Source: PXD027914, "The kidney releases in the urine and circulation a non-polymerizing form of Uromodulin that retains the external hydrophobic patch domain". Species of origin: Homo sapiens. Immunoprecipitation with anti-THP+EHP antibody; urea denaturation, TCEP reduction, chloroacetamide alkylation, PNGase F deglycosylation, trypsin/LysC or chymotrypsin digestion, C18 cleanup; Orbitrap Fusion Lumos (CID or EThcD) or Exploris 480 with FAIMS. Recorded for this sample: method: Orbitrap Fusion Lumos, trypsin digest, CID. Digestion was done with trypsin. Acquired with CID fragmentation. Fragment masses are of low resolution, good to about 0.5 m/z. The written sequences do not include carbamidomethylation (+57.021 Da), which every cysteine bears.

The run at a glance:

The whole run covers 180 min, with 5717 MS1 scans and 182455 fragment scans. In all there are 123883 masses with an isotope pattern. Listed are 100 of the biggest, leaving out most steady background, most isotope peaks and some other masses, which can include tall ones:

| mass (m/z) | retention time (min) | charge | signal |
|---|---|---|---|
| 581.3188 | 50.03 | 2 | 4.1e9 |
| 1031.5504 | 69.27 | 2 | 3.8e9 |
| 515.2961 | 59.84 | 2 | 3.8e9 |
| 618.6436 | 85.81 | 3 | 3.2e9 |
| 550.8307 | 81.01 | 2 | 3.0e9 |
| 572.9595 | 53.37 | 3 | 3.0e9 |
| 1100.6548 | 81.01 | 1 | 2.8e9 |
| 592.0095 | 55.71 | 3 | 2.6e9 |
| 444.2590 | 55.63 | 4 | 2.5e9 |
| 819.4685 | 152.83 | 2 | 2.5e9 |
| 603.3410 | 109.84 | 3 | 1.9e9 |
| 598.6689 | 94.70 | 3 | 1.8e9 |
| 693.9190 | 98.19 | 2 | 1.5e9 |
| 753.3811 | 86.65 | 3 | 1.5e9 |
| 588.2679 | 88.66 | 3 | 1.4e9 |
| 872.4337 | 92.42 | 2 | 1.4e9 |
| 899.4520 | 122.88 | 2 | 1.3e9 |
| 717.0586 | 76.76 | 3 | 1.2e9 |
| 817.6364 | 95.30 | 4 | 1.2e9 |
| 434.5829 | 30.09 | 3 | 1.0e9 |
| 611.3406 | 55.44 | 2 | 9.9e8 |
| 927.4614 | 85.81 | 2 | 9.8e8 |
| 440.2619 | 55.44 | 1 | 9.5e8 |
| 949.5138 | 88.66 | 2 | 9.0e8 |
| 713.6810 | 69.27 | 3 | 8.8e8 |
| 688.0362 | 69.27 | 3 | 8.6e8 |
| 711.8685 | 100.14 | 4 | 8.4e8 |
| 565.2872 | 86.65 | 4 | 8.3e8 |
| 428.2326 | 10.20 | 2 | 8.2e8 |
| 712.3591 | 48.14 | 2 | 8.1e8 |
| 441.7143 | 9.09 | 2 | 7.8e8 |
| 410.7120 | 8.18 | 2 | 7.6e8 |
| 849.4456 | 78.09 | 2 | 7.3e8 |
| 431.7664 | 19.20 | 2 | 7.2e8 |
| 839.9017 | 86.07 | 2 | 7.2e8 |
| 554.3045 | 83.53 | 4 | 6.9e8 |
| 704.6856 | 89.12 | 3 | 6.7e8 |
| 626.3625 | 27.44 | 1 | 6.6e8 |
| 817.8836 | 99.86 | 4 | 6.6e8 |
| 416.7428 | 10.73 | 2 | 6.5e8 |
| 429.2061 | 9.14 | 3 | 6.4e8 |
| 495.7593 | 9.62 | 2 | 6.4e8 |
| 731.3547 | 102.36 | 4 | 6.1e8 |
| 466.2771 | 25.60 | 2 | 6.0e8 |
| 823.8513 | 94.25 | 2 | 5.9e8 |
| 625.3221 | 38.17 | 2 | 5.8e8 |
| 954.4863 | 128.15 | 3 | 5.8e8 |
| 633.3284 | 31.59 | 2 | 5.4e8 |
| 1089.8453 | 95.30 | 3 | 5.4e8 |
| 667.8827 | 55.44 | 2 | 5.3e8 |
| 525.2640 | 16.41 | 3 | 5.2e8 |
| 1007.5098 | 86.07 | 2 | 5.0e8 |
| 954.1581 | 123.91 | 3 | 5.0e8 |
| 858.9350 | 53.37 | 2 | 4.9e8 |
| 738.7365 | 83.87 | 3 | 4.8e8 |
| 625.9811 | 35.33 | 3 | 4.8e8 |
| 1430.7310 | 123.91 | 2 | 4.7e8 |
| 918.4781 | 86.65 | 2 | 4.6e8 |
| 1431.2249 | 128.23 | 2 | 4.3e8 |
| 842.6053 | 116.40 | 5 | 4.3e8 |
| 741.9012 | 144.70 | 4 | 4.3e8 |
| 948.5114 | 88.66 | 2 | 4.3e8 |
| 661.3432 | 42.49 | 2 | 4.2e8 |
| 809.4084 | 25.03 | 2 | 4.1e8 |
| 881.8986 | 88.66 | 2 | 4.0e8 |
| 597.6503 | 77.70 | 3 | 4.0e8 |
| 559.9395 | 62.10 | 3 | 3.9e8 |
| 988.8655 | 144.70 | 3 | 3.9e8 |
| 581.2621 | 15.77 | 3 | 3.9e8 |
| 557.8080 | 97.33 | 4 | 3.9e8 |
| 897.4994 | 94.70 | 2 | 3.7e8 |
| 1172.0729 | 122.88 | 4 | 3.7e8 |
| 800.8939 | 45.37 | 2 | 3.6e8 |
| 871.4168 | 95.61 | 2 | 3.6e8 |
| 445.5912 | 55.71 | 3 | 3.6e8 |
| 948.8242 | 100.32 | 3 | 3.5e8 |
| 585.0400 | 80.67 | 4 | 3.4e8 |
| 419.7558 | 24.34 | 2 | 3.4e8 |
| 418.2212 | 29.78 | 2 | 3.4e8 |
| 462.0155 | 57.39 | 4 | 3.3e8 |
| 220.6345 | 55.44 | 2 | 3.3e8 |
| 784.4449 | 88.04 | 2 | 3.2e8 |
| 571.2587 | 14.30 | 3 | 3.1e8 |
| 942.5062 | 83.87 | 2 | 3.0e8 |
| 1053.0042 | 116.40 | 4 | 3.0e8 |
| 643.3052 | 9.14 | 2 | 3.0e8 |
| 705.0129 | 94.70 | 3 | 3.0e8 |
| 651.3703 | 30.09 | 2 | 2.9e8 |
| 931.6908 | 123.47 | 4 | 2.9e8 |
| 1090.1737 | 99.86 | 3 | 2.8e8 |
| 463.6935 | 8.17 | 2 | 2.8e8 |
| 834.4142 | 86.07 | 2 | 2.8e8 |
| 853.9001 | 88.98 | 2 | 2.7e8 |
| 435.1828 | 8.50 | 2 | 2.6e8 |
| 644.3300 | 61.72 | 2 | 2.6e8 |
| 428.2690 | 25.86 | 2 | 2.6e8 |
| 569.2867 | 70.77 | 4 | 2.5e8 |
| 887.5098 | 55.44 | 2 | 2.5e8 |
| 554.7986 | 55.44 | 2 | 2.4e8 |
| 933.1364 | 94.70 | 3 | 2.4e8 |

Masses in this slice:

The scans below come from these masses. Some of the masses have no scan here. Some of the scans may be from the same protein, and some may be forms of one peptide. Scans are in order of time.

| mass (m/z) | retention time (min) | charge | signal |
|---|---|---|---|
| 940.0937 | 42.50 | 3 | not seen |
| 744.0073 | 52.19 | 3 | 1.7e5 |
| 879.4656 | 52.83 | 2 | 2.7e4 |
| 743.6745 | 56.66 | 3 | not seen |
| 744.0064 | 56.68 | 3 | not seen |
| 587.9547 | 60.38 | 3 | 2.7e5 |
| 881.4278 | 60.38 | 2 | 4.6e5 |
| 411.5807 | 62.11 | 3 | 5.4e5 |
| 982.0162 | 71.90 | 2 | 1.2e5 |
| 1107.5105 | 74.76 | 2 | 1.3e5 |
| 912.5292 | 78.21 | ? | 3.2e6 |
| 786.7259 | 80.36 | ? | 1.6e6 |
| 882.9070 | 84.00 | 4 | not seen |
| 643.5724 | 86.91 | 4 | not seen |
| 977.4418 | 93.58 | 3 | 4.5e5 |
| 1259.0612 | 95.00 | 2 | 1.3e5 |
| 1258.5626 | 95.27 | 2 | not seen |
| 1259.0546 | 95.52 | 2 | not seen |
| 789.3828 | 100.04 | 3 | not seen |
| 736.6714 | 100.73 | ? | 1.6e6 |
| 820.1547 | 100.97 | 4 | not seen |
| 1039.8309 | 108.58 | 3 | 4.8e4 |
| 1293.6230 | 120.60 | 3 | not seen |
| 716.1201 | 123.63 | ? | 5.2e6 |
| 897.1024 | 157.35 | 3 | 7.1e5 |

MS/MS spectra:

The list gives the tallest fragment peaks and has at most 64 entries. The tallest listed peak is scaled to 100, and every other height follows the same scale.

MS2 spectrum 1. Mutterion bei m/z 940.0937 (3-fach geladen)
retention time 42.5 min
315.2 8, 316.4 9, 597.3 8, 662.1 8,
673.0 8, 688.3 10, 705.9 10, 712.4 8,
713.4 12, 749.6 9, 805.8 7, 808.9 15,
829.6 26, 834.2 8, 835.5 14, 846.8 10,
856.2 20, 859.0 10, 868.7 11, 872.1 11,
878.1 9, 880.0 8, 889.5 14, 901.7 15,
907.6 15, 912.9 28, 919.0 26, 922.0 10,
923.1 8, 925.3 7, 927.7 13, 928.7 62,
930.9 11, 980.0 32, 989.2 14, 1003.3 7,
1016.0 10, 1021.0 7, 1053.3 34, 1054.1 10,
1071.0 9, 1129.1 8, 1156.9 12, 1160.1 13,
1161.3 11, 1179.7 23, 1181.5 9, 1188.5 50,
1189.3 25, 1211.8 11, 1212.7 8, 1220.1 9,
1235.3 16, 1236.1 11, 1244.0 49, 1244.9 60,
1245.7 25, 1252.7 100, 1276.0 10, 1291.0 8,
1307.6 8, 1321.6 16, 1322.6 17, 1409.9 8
Likeliest peptide: none found

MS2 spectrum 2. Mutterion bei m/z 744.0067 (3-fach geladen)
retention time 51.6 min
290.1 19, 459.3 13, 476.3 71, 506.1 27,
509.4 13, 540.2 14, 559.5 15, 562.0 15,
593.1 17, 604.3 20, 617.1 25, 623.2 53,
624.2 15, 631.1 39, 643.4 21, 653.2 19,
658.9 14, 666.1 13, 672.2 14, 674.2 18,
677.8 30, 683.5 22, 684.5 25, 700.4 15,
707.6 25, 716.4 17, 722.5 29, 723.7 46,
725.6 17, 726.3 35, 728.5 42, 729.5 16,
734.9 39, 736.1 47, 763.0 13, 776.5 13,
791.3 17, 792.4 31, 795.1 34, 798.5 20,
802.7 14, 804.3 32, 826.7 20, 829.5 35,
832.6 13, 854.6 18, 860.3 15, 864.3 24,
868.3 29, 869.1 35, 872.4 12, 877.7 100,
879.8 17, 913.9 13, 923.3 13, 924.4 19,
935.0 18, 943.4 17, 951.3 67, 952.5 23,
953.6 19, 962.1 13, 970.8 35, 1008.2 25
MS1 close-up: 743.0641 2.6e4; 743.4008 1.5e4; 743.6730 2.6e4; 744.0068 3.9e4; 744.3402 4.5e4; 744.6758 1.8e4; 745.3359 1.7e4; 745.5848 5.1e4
Likeliest peptide: YRGTAGNALMDGASQLM(ox)GEN(deam)R isolated at M+1
Match confidence: 0.80
Lower-ranked matches: YRGTAGN(deam)ALMDGASQLM(ox)GEN(deam)R (0.05); anything else (0.15)
Interpreted peaks, taking the likeliest candidate: y2+ 290.1 | y4+ 476.3 | y10++ 540.2 | b12++ 604.3 | y5+ 623.2 | y5+ isotope 624.2 | b14++ 683.5 | y6+ 736.1 | b8+ 791.3 | b16-H2O++ 795.1 | b16++ 804.3 | y7+ 864.3 | b17++ 877.7 | y8+ 951.3 | b19++ 970.8

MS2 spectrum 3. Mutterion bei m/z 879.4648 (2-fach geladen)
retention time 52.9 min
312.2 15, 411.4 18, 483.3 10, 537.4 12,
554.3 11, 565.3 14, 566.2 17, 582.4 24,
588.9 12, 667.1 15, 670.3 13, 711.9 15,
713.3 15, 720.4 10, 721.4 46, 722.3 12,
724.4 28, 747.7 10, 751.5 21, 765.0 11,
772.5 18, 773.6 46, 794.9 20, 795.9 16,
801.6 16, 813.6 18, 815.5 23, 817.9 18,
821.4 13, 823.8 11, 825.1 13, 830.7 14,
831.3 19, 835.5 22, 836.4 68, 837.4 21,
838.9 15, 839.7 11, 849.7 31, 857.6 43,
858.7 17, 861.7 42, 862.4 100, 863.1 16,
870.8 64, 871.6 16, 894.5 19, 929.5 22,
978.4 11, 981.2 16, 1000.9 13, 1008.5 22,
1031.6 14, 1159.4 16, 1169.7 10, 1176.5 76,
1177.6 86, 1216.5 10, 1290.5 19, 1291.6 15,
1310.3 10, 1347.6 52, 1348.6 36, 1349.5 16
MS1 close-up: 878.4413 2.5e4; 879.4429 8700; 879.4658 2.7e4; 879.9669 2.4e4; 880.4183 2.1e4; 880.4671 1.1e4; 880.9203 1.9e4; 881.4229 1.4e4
Likeliest peptide: VIVVGNPANTNCLTASK
Match confidence: 0.90
Interpreted peaks: b3+ 312.2 | b4+ 411.4 | a6+ 554.3 | b6-NH3+ 565.3 | b6+ 582.4 | y11++ 588.9 | y15++ 773.6 | p-H2O++ 870.8 | y8+ 894.5 | y9+ 1008.5 | y11+ 1176.5 | y12+ 1290.5 | y12+ isotope 1291.6 | y13+ 1347.6 | y13+ isotope 1348.6

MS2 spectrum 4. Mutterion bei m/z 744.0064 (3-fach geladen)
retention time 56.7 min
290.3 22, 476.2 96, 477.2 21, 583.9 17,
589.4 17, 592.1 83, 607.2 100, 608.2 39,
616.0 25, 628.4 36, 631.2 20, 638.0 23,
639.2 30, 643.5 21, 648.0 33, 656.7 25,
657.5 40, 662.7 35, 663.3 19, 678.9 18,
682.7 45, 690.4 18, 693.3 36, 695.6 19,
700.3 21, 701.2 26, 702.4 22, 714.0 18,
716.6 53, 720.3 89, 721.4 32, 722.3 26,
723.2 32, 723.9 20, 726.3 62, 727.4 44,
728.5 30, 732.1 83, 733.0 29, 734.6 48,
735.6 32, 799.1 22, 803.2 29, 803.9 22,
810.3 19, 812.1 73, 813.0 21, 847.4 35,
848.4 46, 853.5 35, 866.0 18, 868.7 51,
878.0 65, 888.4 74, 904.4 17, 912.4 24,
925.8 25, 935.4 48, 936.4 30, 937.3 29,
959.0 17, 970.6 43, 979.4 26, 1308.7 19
Likeliest peptide: YRGTAGNALM(ox)DGASQLMGEN(deam)R isolated at M+1
Match confidence: 0.50
Lower-ranked matches: YRGTAGN(deam)ALM(ox)DGASQLMGEN(deam)R (0.35); anything else (0.15)
Interpreted peaks, taking the likeliest candidate: y2+ 290.3 | y4+ 476.2 | y4+ isotope 477.2 | b11++ 583.9 | y5+ 607.2 | y5+ isotope 608.2 | b13-NH3++ or b13-H2O++ 639.2 | b13++ 648.0 | y12++ 663.3 | y6+ or b7+ 720.3 | b16++ 812.1 | y7+ 848.4 | b9+ 904.4 | y8+ 935.4 | y8+ isotope 936.4 | b19++ 970.6

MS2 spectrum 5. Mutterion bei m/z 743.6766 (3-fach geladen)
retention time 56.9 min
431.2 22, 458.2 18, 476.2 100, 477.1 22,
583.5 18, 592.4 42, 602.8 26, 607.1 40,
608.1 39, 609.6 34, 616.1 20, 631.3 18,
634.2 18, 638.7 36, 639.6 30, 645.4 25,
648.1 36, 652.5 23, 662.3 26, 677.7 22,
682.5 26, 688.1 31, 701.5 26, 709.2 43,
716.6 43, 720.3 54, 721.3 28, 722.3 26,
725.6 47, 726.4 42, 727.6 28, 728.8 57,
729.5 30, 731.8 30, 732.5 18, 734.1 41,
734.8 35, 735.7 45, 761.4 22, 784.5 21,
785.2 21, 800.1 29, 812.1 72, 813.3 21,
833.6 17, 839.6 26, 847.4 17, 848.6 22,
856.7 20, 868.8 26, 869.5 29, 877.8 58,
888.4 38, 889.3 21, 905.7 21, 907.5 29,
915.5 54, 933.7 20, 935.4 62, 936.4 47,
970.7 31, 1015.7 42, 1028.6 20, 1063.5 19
Likeliest peptide: YRGTAGNALM(ox)DGASQLMGEN(deam)R
Match confidence: 0.70
Lower-ranked matches: anything else (0.30)
Interpreted peaks: y4-H2O+ 458.2 | y4+ 476.2 | y4+ isotope 477.1 | y5+ 607.1 | b13++ 648.1 | b14-H2O++ 682.5 | y6+ or b7+ 720.3 | b16++ 812.1 | b17++ 877.8 | y8+ 935.4 | y8+ isotope 936.4 | b19++ 970.7 | y10+ 1063.5

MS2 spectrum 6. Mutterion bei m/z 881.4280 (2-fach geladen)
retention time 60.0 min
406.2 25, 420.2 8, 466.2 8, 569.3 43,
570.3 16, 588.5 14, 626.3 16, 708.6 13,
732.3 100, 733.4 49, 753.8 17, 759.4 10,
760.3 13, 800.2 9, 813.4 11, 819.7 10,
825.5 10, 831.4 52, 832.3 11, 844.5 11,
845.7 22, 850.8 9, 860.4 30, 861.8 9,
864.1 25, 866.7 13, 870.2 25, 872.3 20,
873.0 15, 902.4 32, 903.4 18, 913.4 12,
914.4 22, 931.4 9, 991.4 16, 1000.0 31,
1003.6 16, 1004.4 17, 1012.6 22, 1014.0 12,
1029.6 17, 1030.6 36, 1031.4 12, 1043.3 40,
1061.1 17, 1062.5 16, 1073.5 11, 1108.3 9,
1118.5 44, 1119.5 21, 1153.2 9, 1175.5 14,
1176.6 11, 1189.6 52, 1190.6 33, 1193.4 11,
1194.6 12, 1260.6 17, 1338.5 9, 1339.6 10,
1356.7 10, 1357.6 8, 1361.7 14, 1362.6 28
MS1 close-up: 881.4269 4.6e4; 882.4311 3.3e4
Likeliest peptide: SSLRAEDTAVYYCVK
Match confidence: 0.99
Interpreted peaks: y3+ 406.2 | y4+ 569.3 | y4+ isotope 570.3 | b6-H2O+ 626.3 | y5+ 732.3 | y5+ isotope 733.4 | b7+ 759.4 | y6-H2O+ 813.4 | y6+ 831.4 | y6+ isotope 832.3 | b8+ 860.4 | p-H2O++ 872.3 | y7+ 902.4 | y7+ isotope 903.4 | b9-H2O+ 913.4 | b9-NH3+ 914.4 | b9+ 931.4 | y8+ 1003.6 | b10-H2O+ 1012.6 | b10+ 1030.6 | b10+ isotope 1031.4 | y9+ 1118.5 | y9+ isotope 1119.5 | b11-H2O+ 1175.5 | b11+ 1193.4 | b12-H2O+ 1338.5 | b12-NH3+ 1339.6 | b12+ 1356.7 | b12+ isotope 1357.6

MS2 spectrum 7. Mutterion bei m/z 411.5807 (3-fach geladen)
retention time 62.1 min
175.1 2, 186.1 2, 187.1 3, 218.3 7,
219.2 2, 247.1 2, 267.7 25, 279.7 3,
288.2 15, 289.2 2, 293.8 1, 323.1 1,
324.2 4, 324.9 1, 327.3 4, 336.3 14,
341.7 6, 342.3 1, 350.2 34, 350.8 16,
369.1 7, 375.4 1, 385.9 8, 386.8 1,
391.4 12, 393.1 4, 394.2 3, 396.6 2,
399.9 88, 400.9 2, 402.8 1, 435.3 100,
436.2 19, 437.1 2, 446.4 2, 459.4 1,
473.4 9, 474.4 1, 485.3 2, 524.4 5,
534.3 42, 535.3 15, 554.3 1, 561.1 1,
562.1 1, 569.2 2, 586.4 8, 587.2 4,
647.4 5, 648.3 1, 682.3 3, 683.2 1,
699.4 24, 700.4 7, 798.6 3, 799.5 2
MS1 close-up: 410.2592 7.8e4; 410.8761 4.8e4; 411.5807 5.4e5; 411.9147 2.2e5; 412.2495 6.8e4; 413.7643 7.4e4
Likeliest peptide: ANRPFLVFIR
Match confidence: 0.99
Interpreted peaks: y1+ 175.1 | y3++ 218.3 | y4++ 267.7 | y2+ 288.2 | b6++ or y8+++ 350.2 | b7++ 399.9 | y3+ 435.3 | y3+ isotope 436.2 | b8++ 473.4 | y8++ 524.4 | y4+ 534.3 | y4+ isotope 535.3 | b5+ 586.4 | y5+ 647.4 | y5+ isotope 648.3 | b6+ 699.4 | b6+ isotope 700.4 | b7+ 798.6 | b7+ isotope 799.5

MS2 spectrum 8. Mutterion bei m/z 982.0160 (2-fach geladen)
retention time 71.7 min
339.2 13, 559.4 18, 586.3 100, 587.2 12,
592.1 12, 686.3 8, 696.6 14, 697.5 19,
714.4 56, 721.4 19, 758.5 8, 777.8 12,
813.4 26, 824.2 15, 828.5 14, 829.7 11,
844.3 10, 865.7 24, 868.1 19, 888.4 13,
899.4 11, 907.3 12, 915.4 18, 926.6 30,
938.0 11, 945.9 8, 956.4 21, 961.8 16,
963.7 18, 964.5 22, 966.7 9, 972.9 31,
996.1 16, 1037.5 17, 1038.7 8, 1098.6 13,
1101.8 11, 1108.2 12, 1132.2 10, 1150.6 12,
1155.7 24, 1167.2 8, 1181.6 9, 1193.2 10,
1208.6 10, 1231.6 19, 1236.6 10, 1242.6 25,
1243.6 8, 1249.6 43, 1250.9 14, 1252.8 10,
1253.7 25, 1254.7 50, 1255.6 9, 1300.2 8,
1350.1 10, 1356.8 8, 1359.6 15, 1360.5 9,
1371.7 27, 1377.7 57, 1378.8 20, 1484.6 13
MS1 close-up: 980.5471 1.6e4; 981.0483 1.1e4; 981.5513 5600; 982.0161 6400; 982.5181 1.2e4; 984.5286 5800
Likeliest peptide: no confident match

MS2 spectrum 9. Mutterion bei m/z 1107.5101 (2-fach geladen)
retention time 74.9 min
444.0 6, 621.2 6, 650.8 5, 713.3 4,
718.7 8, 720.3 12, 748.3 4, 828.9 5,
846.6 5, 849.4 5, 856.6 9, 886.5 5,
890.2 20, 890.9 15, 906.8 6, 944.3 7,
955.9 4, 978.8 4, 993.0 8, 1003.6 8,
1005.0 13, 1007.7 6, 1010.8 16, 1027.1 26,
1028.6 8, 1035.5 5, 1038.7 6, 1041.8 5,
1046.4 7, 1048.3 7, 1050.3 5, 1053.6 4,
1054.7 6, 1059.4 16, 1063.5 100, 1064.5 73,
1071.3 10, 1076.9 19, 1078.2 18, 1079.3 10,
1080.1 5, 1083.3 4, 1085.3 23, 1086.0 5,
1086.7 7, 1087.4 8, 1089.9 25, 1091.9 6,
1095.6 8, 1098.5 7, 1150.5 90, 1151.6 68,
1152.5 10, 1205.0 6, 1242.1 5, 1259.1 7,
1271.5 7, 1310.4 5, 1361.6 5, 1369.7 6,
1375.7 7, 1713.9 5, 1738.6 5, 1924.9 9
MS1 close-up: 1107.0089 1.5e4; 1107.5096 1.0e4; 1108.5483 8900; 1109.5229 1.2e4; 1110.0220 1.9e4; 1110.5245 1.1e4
Likeliest peptide: YRGTAGNALMDGASQ(deam)LMGEN(deam)R
Match confidence: 0.55
Lower-ranked matches: YRGTAGNALMDGASQ(deam)LMGENR isolated at M+1 (0.15); YRGTAGNALMDGASQLMGEN(deam)R isolated at M+1 (0.10); anything else (0.20)
Interpreted peaks, taking the likeliest candidate: y6+ or b7+ 720.3 | y7+ 849.4 | b9-H2O+ 886.5 | b10+ 1035.5 | y10+ 1064.5 | p-H2O++ 1098.5 | b11+ 1150.5 | b11+ isotope 1151.6 | y12+ 1310.4 | b19+ 1924.9

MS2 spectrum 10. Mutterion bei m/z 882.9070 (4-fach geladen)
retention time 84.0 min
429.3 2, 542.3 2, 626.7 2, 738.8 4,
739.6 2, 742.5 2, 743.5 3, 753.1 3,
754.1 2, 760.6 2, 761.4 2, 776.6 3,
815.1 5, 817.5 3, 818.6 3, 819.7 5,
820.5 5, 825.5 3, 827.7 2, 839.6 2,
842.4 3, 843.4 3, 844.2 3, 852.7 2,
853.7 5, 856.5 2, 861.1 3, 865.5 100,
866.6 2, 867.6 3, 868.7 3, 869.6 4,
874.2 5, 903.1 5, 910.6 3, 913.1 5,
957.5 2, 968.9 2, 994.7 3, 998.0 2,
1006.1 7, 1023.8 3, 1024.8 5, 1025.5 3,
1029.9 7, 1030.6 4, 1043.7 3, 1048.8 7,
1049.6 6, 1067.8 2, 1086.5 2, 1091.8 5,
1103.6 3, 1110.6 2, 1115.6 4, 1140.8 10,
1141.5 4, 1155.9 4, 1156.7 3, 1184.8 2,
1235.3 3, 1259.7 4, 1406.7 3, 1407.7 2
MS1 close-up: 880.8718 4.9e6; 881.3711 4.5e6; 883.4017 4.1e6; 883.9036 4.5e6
Likeliest peptide: DDQGSTVGNGDQHPLGLDEDLLGPGVAEGEGAPTPN
Match confidence: 0.60
Lower-ranked matches: anything else (0.40)
Interpreted peaks: none

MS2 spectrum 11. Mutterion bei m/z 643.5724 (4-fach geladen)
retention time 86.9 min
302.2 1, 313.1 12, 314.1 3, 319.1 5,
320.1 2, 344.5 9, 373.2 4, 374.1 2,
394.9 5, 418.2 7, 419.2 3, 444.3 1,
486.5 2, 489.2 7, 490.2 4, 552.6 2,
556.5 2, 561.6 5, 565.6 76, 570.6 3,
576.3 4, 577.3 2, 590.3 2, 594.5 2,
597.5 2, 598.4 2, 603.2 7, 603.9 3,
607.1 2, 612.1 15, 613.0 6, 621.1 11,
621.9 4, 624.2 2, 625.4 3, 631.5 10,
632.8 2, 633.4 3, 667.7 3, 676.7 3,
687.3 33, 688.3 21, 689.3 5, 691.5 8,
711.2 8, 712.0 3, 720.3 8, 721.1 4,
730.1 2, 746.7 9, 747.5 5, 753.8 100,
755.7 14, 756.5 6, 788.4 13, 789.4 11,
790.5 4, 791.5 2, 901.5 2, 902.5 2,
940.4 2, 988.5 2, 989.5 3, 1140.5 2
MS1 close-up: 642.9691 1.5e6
Likeliest peptide: unassigned

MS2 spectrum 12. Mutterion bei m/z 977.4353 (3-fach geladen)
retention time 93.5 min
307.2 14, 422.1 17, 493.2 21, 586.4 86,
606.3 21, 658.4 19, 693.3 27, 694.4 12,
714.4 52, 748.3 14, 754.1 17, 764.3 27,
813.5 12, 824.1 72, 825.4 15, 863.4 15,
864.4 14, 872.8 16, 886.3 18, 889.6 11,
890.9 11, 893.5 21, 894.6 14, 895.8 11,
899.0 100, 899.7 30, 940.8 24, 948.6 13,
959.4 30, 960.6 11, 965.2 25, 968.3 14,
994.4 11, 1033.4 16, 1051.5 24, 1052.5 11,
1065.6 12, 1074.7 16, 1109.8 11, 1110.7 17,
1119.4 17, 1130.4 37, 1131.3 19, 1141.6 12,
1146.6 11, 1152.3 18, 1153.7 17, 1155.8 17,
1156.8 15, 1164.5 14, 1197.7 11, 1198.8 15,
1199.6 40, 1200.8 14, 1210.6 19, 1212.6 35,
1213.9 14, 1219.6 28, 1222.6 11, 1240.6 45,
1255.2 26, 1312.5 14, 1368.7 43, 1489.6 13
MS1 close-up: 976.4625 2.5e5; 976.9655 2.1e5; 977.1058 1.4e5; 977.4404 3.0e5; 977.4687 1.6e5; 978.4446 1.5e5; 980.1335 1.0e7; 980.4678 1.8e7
Likeliest peptide: AAFGQGSGPIM(ox)LDEVQ(deam)CTGTEASLADCK
Match confidence: 0.75
Lower-ranked matches: AAFGQGSGPIM(ox)LDEVQCTGTEASLADCK isolated at M+1 (0.20)
Interpreted peaks, taking the likeliest candidate: y2+ 307.2 | y3+ 422.1 | y4+ 493.2 | y5+ 606.3 | b8-H2O+ 658.4 | y6+ 693.3 | y6+ isotope 694.4 | y7+ 764.3 | b10+ 886.3 | y8+ 893.5 | y8+ isotope 894.6 | y9+ 994.4 | y10+ 1051.5 | y10+ isotope 1052.5 | b22-H2O++ 1110.7 | b12+ 1146.6 | b24-H2O++ 1210.6 | b24++ or y23-H2O++ 1219.6 | b25++ 1255.2 | y12+ 1312.5 | b15+ 1489.6

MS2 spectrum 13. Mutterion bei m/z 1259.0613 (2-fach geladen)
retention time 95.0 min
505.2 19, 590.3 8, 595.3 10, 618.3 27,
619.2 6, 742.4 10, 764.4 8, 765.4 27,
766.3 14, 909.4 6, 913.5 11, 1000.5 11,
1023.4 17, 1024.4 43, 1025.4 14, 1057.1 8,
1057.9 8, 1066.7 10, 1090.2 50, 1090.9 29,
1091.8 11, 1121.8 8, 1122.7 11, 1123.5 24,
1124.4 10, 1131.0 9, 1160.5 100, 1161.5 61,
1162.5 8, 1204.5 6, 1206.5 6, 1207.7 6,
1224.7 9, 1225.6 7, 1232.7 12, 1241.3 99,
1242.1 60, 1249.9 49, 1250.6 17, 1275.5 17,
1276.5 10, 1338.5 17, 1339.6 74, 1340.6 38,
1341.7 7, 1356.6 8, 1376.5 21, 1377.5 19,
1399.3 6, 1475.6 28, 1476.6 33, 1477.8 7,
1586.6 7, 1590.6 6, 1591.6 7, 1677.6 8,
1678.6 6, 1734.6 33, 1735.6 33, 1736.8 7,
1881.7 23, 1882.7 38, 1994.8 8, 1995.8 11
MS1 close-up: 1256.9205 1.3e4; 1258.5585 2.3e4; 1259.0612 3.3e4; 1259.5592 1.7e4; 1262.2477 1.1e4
Likeliest peptide: QQQHLFGSN(deam)VTDCSGNFCLFR isolated at M+1
Match confidence: 0.85
Lower-ranked matches: anything else (0.15)
Interpreted peaks: b4-NH3+ 505.2 | y4+ 595.3 | b5-NH3+ 618.3 | b5-NH3+ isotope 619.2 | y5+ 742.4 | b6-H2O+ 764.4 | b6-NH3+ 765.4 | b6-NH3+ isotope 766.3 | b8-NH3+ 909.4 | y7+ 913.5 | y8+ 1000.5 | b9-H2O+ 1023.4 | b9-NH3+ 1024.4 | b9-NH3+ isotope 1025.4 | y18++ 1066.7 | b10-NH3+ 1123.5 | b10-NH3+ isotope 1124.4 | y19++ 1131.0 | y9+ 1160.5 | y9+ isotope 1161.5 | p-H2O++ 1249.9 | y10+ 1275.5 | y10+ isotope 1276.5 | b12-H2O+ 1338.5 | b12+ 1356.6 | y11+ 1376.5 | y11+ isotope 1377.5 | y12+ 1475.6 | b14-NH3+ 1586.6 | y13+ 1590.6 | y14+ 1677.6 | y14+ isotope 1678.6 | y15+ 1734.6 | y15+ isotope 1735.6 | y16+ 1881.7 | y17+ 1994.8 | y17+ isotope 1995.8

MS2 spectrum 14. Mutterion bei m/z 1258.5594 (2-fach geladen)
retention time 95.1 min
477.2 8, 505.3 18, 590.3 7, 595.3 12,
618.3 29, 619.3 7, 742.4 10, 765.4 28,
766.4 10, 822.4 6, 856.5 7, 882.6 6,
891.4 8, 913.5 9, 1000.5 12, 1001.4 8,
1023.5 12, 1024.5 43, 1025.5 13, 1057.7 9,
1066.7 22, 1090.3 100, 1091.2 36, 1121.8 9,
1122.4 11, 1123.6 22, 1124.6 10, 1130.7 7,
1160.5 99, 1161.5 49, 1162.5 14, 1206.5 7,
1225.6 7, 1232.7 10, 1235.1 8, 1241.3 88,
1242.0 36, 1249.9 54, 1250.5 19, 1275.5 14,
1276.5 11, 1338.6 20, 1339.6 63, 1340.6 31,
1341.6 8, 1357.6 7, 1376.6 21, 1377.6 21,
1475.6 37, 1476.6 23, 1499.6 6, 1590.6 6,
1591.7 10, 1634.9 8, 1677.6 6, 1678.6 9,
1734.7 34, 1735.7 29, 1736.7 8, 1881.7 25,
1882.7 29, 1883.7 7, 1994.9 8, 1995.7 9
Likeliest peptide: QQQHLFGSN(deam)VTDCSGNFCLFR
Match confidence: 0.95
Interpreted peaks: b4-NH3+ 505.3 | y4+ 595.3 | b5-NH3+ 618.3 | b5-NH3+ isotope 619.3 | y5+ 742.4 | b6-NH3+ 765.4 | b6-NH3+ isotope 766.4 | b7-NH3+ 822.4 | y6+ 856.5 | y7+ 913.5 | y8+ 1000.5 | y8+ isotope 1001.4 | b9-H2O+ 1023.5 | b9-NH3+ 1024.5 | b9-NH3+ isotope 1025.5 | y18-H2O++ 1057.7 | y18++ 1066.7 | b10-H2O+ 1122.4 | b10-NH3+ 1123.6 | b10-NH3+ isotope 1124.6 | y19++ 1130.7 | y9+ 1160.5 | y9+ isotope 1161.5 | p-H2O++ 1249.9 | p-NH3++ 1250.5 | y10+ 1275.5 | y10+ isotope 1276.5 | b12-H2O+ 1338.6 | b12-NH3+ 1339.6 | b12-NH3+ isotope 1340.6 | y11+ 1376.6 | y11+ isotope 1377.6 | y12+ 1475.6 | y12+ isotope 1476.6 | b13-NH3+ 1499.6 | y13+ 1590.6 | y14+ 1677.6 | y15+ 1734.7 | y15+ isotope 1735.7 | y16+ 1881.7 | y16+ isotope 1882.7 | y17+ 1994.9 | y17+ isotope 1995.7

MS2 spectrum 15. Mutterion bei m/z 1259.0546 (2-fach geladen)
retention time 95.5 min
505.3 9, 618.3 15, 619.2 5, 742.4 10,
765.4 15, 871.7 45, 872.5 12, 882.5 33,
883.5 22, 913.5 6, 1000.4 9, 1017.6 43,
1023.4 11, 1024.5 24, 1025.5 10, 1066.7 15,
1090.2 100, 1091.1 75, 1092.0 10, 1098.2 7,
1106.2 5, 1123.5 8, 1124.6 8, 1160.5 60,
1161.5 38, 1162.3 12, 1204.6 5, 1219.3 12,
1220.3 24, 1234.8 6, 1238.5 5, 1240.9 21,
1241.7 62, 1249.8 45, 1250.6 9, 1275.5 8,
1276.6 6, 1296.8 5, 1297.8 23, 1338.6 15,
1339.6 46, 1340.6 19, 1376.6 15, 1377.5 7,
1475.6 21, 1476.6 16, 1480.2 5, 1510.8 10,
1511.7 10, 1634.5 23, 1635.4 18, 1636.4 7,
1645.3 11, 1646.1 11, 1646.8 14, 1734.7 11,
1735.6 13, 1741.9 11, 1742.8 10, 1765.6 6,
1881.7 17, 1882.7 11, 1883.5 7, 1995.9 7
Likeliest peptide: QQ(deam)QHLFGSN(deam)VTDCSGNFCLFR
Match confidence: 0.45
Lower-ranked matches: QQQ(deam)HLFGSN(deam)VTDCSGNFCLFR (0.45); Q(deam)QQHLFGSN(deam)VTDCSGNFCLFR (0.10)
Interpreted peaks, taking the likeliest candidate: b4-H2O+ 505.3 | b5-H2O+ 618.3 | y5+ 742.4 | b6-H2O+ 765.4 | y7+ 913.5 | y8+ 1000.4 | b9-H2O+ 1024.5 | y18++ 1066.7 | b10-H2O+ 1123.5 | b10-NH3+ 1124.6 | y9+ 1160.5 | y9+ isotope 1161.5 | p-H2O++ 1249.8 | y10+ 1275.5 | y10+ isotope 1276.6 | b12-H2O+ 1339.6 | y11+ 1376.6 | y11+ isotope 1377.5 | y12+ 1475.6 | y12+ isotope 1476.6 | y15+ 1734.7 | y15+ isotope 1735.6 | y16+ 1881.7 | y16+ isotope 1882.7

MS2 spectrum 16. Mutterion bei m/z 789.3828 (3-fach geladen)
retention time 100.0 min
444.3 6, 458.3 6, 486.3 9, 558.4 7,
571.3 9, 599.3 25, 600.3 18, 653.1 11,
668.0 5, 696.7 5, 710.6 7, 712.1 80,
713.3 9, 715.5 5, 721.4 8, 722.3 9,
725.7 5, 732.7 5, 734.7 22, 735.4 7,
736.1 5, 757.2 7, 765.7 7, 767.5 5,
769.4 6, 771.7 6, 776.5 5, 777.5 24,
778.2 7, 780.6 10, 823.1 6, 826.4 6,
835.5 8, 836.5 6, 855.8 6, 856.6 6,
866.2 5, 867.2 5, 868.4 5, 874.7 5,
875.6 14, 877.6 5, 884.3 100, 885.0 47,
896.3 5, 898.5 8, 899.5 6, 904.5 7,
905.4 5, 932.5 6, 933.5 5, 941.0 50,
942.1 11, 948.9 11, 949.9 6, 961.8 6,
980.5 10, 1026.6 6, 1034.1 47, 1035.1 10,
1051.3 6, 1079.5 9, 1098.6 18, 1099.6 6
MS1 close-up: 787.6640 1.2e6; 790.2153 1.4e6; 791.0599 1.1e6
Likeliest peptide: GLEWIGEIYHSGSTN(deam)YNPSLK
Match confidence: 0.65
Lower-ranked matches: GLEWIGEIYHSGSTNYN(deam)PSLK (0.25); anything else (0.10)
Interpreted peaks, taking the likeliest candidate: y4+ 444.3 | b4+ 486.3 | y5+ 558.4 | y15+++ or a5+ 571.3 | b5+ 599.3 | y12++ 653.1 | b13++ 715.5 | y6+ 721.4 | y13++ 734.7 | y16-H2O++ 875.6 | y16++ 884.3 | b8+ 898.5 | b8+ isotope 899.5 | y17++ 941.0 | y18++ 1034.1 | y19++ 1098.6

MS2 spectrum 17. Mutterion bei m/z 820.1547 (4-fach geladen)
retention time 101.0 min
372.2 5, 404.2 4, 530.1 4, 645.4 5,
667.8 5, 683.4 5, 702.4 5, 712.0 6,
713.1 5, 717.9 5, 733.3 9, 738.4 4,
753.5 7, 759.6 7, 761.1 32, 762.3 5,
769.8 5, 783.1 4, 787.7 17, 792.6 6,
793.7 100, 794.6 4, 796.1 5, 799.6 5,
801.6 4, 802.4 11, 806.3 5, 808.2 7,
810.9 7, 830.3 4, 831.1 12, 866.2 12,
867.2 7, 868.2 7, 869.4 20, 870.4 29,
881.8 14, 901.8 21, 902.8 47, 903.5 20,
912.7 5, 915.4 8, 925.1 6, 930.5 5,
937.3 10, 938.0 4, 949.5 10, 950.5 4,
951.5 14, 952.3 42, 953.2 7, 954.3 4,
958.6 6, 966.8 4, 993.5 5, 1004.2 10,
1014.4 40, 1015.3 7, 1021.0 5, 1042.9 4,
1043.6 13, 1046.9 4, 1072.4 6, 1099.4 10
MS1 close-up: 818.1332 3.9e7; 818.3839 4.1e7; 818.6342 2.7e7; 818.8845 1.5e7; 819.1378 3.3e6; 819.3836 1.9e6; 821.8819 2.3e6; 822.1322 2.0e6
Likeliest peptide: unassigned

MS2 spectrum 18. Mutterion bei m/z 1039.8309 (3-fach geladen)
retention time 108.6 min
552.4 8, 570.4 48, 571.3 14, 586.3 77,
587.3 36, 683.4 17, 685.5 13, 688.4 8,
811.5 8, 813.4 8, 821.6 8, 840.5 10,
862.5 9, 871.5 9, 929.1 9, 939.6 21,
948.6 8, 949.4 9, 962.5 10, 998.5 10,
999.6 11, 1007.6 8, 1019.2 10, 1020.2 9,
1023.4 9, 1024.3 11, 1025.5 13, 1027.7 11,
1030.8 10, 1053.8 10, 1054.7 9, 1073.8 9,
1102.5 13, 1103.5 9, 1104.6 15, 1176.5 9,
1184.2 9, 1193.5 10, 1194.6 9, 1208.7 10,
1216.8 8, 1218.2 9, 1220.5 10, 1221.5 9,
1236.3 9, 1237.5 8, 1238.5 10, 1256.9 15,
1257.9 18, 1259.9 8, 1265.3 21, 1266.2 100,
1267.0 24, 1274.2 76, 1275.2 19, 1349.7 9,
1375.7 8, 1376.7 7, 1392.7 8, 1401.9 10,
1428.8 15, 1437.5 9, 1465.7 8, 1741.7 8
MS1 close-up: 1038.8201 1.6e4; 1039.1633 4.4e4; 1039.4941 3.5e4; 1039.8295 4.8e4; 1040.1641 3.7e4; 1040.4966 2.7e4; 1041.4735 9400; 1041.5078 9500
Likeliest peptide: VTISCSGSSSNIGN(deam)NYVSWYQQLPGTAPK isolated at M+1
Match confidence: 0.90
Interpreted peaks: y6+ 570.4 | y6+ isotope 571.3 | y7+ 683.4 | y8+ 811.5 | b17++ 871.5 | y9+ 939.6 | b10-H2O+ 948.6 | y17++ 962.5 | y18++ 1019.2 | y10+ 1102.5 | y10+ isotope 1103.5 | b12-NH3+ 1176.5 | b12+ 1193.5 | b12+ isotope 1194.6 | b22-H2O++ 1208.7 | b23-H2O++ 1265.3 | b23++ 1274.2 | y12+ 1375.7 | y12+ isotope 1376.7 | b26-H2O++ 1392.7 | b26++ 1401.9 | b27++ 1437.5 | b17+ 1741.7

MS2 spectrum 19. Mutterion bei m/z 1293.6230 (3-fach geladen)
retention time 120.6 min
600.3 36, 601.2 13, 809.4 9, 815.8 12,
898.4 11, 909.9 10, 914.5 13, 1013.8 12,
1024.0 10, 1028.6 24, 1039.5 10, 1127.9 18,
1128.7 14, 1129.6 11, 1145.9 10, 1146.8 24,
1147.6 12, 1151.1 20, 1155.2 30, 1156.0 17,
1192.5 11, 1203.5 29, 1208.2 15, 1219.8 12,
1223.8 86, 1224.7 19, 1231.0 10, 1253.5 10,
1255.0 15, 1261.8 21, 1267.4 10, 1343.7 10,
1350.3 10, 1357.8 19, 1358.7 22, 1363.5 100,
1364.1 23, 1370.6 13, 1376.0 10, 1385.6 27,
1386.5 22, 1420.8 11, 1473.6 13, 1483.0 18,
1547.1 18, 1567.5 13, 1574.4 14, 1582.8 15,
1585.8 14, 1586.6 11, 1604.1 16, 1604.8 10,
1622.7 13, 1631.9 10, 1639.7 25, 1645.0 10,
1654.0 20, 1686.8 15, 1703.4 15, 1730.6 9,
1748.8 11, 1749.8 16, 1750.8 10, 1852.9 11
Likeliest peptide: DNENVVNEYSSELEKHQLYIDETVNSNIPTN(deam)LR isolated at M+1
Match confidence: 0.25
Lower-ranked matches: DNEN(deam)VVNEYSSELEKHQLYIDETVN(deam)SNIPTNLR (0.20); DN(deam)ENVVNEYSSELEKHQLYIDETVN(deam)SNIPTNLR (0.20); anything else (0.35)
Interpreted peaks, taking the likeliest candidate: y8-NH3+ 898.4 | b8+ 914.5 | b19++ 1146.8 | b20++ 1203.5 | y32+++ 1255.0 | y23++ 1357.8 | y12+ 1358.7 | b12-NH3+ 1363.5 | b23++ 1376.0 | y13+ 1473.6 | y25++ 1483.0 | y26++ 1547.1 | b27++ 1582.8 | b14-H2O+ or y27++ 1604.8 | b14+ 1622.7 | b28++ 1639.7 | y28++ 1654.0 | y29++ 1703.4 | y15+ 1749.8 | b32++ 1852.9

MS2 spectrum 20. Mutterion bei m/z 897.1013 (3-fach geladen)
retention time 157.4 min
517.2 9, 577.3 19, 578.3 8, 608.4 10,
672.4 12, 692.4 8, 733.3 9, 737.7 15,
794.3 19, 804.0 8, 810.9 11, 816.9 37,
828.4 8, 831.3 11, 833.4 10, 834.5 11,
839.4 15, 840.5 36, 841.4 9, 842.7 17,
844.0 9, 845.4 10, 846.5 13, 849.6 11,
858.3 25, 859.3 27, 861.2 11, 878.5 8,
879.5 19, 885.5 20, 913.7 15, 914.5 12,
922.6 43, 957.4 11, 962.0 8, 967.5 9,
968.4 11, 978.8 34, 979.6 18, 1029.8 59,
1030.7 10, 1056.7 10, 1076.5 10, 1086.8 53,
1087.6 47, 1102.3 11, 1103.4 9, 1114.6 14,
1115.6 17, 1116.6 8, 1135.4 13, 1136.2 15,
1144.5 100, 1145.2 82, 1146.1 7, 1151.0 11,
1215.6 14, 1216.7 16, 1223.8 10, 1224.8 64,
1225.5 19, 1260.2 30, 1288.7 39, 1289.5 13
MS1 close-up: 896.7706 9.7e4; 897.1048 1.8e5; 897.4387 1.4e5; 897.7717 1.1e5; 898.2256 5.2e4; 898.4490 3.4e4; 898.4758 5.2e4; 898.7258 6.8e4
Likeliest peptide: LGACN(deam)DTLQQ(deam)LMEVFKFDTISEK
Match confidence: 0.55
Lower-ranked matches: LGACN(deam)DTLQ(deam)QLMEVFKFDTISEK (0.35)
Interpreted peaks, taking the likeliest candidate: b5+ 517.2 | y5+ 577.3 | y5+ isotope 578.3 | y6+ 692.4 | b7+ 733.3 | y12++ 737.7 | y13++ 794.3 | y20+++ 816.9 | b8-H2O+ 828.4 | y7+ 839.4 | y21+++ 840.5 | b8+ 846.5 | y15++ 922.6 | b9-NH3+ 957.4 | y8+ 967.5 | y16++ 978.8 | y17++ 1029.8 | y18++ 1086.8 | y9+ 1114.6 | y19++ 1144.5 | y20++ 1224.8 | y21++ 1260.2 | y22++ 1288.7

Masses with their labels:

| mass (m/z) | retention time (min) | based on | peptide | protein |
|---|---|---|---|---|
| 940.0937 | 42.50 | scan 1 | unlabelled | - |
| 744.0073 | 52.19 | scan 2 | YRGTAGNALMDGASQLM(ox)GEN(deam)R isolated at M+1 (uncertain) | FGB |
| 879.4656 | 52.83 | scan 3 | VIVVGNPANTNCLTASK | MDH1 |
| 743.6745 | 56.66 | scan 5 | YRGTAGNALM(ox)DGASQLMGEN(deam)R (uncertain) | FGB, if the peptide is right |
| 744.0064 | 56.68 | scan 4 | YRGTAGNALM(ox)DGASQLMGEN(deam)R isolated at M+1 (uncertain) | FGB |
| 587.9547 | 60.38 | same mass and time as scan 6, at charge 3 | SSLRAEDTAVYYCVK | IGHV3-64D |
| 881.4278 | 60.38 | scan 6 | SSLRAEDTAVYYCVK | IGHV3-64D |
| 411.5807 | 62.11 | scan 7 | ANRPFLVFIR | SERPINC1 |
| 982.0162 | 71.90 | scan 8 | unlabelled | - |
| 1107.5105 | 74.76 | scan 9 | YRGTAGNALMDGASQ(deam)LMGEN(deam)R (uncertain) | FGB, if the peptide is right |
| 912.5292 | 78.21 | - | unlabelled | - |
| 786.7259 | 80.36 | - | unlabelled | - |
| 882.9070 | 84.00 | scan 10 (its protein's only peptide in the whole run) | DDQGSTVGNGDQHPLGLDEDLLGPGVAEGEGAPTPN (uncertain) | PTDSS2, if the peptide is right (rests on one peptide) |
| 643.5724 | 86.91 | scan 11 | unlabelled | - |
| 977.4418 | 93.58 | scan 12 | AAFGQGSGPIM(ox)LDEVQ(deam)CTGTEASLADCK (modification uncertain) | LGALS3BP |
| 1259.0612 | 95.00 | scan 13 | QQQHLFGSN(deam)VTDCSGNFCLFR isolated at M+1 | TF |
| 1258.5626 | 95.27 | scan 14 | QQQHLFGSN(deam)VTDCSGNFCLFR | TF |
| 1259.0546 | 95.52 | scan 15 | QQ(deam)QHLFGSN(deam)VTDCSGNFCLFR (site uncertain) | TF |
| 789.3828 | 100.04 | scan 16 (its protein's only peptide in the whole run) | GLEWIGEIYHSGSTN(deam)YNPSLK (site uncertain) | IGHV4-4 (rests on one peptide) |
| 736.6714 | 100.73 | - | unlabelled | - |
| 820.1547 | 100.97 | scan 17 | unlabelled | - |
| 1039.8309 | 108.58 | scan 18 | VTISCSGSSSNIGN(deam)NYVSWYQQLPGTAPK isolated at M+1 | IGLV1-51 |
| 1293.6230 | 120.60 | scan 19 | DNENVVNEYSSELEKHQLYIDETVNSNIPTN(deam)LR isolated at M+1 (only a guess) | FGB, if the peptide is right |
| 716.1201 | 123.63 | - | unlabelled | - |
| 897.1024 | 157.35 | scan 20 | LGACN(deam)DTLQQ(deam)LMEVFKFDTISEK (site uncertain) | SERPINC1 |

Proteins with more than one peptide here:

- Scans 7 and 20: 2 peptides of Antithrombin-III (SERPINC1, P01008). These scans cover residues 124-146 and 436-445 of its 464 residues.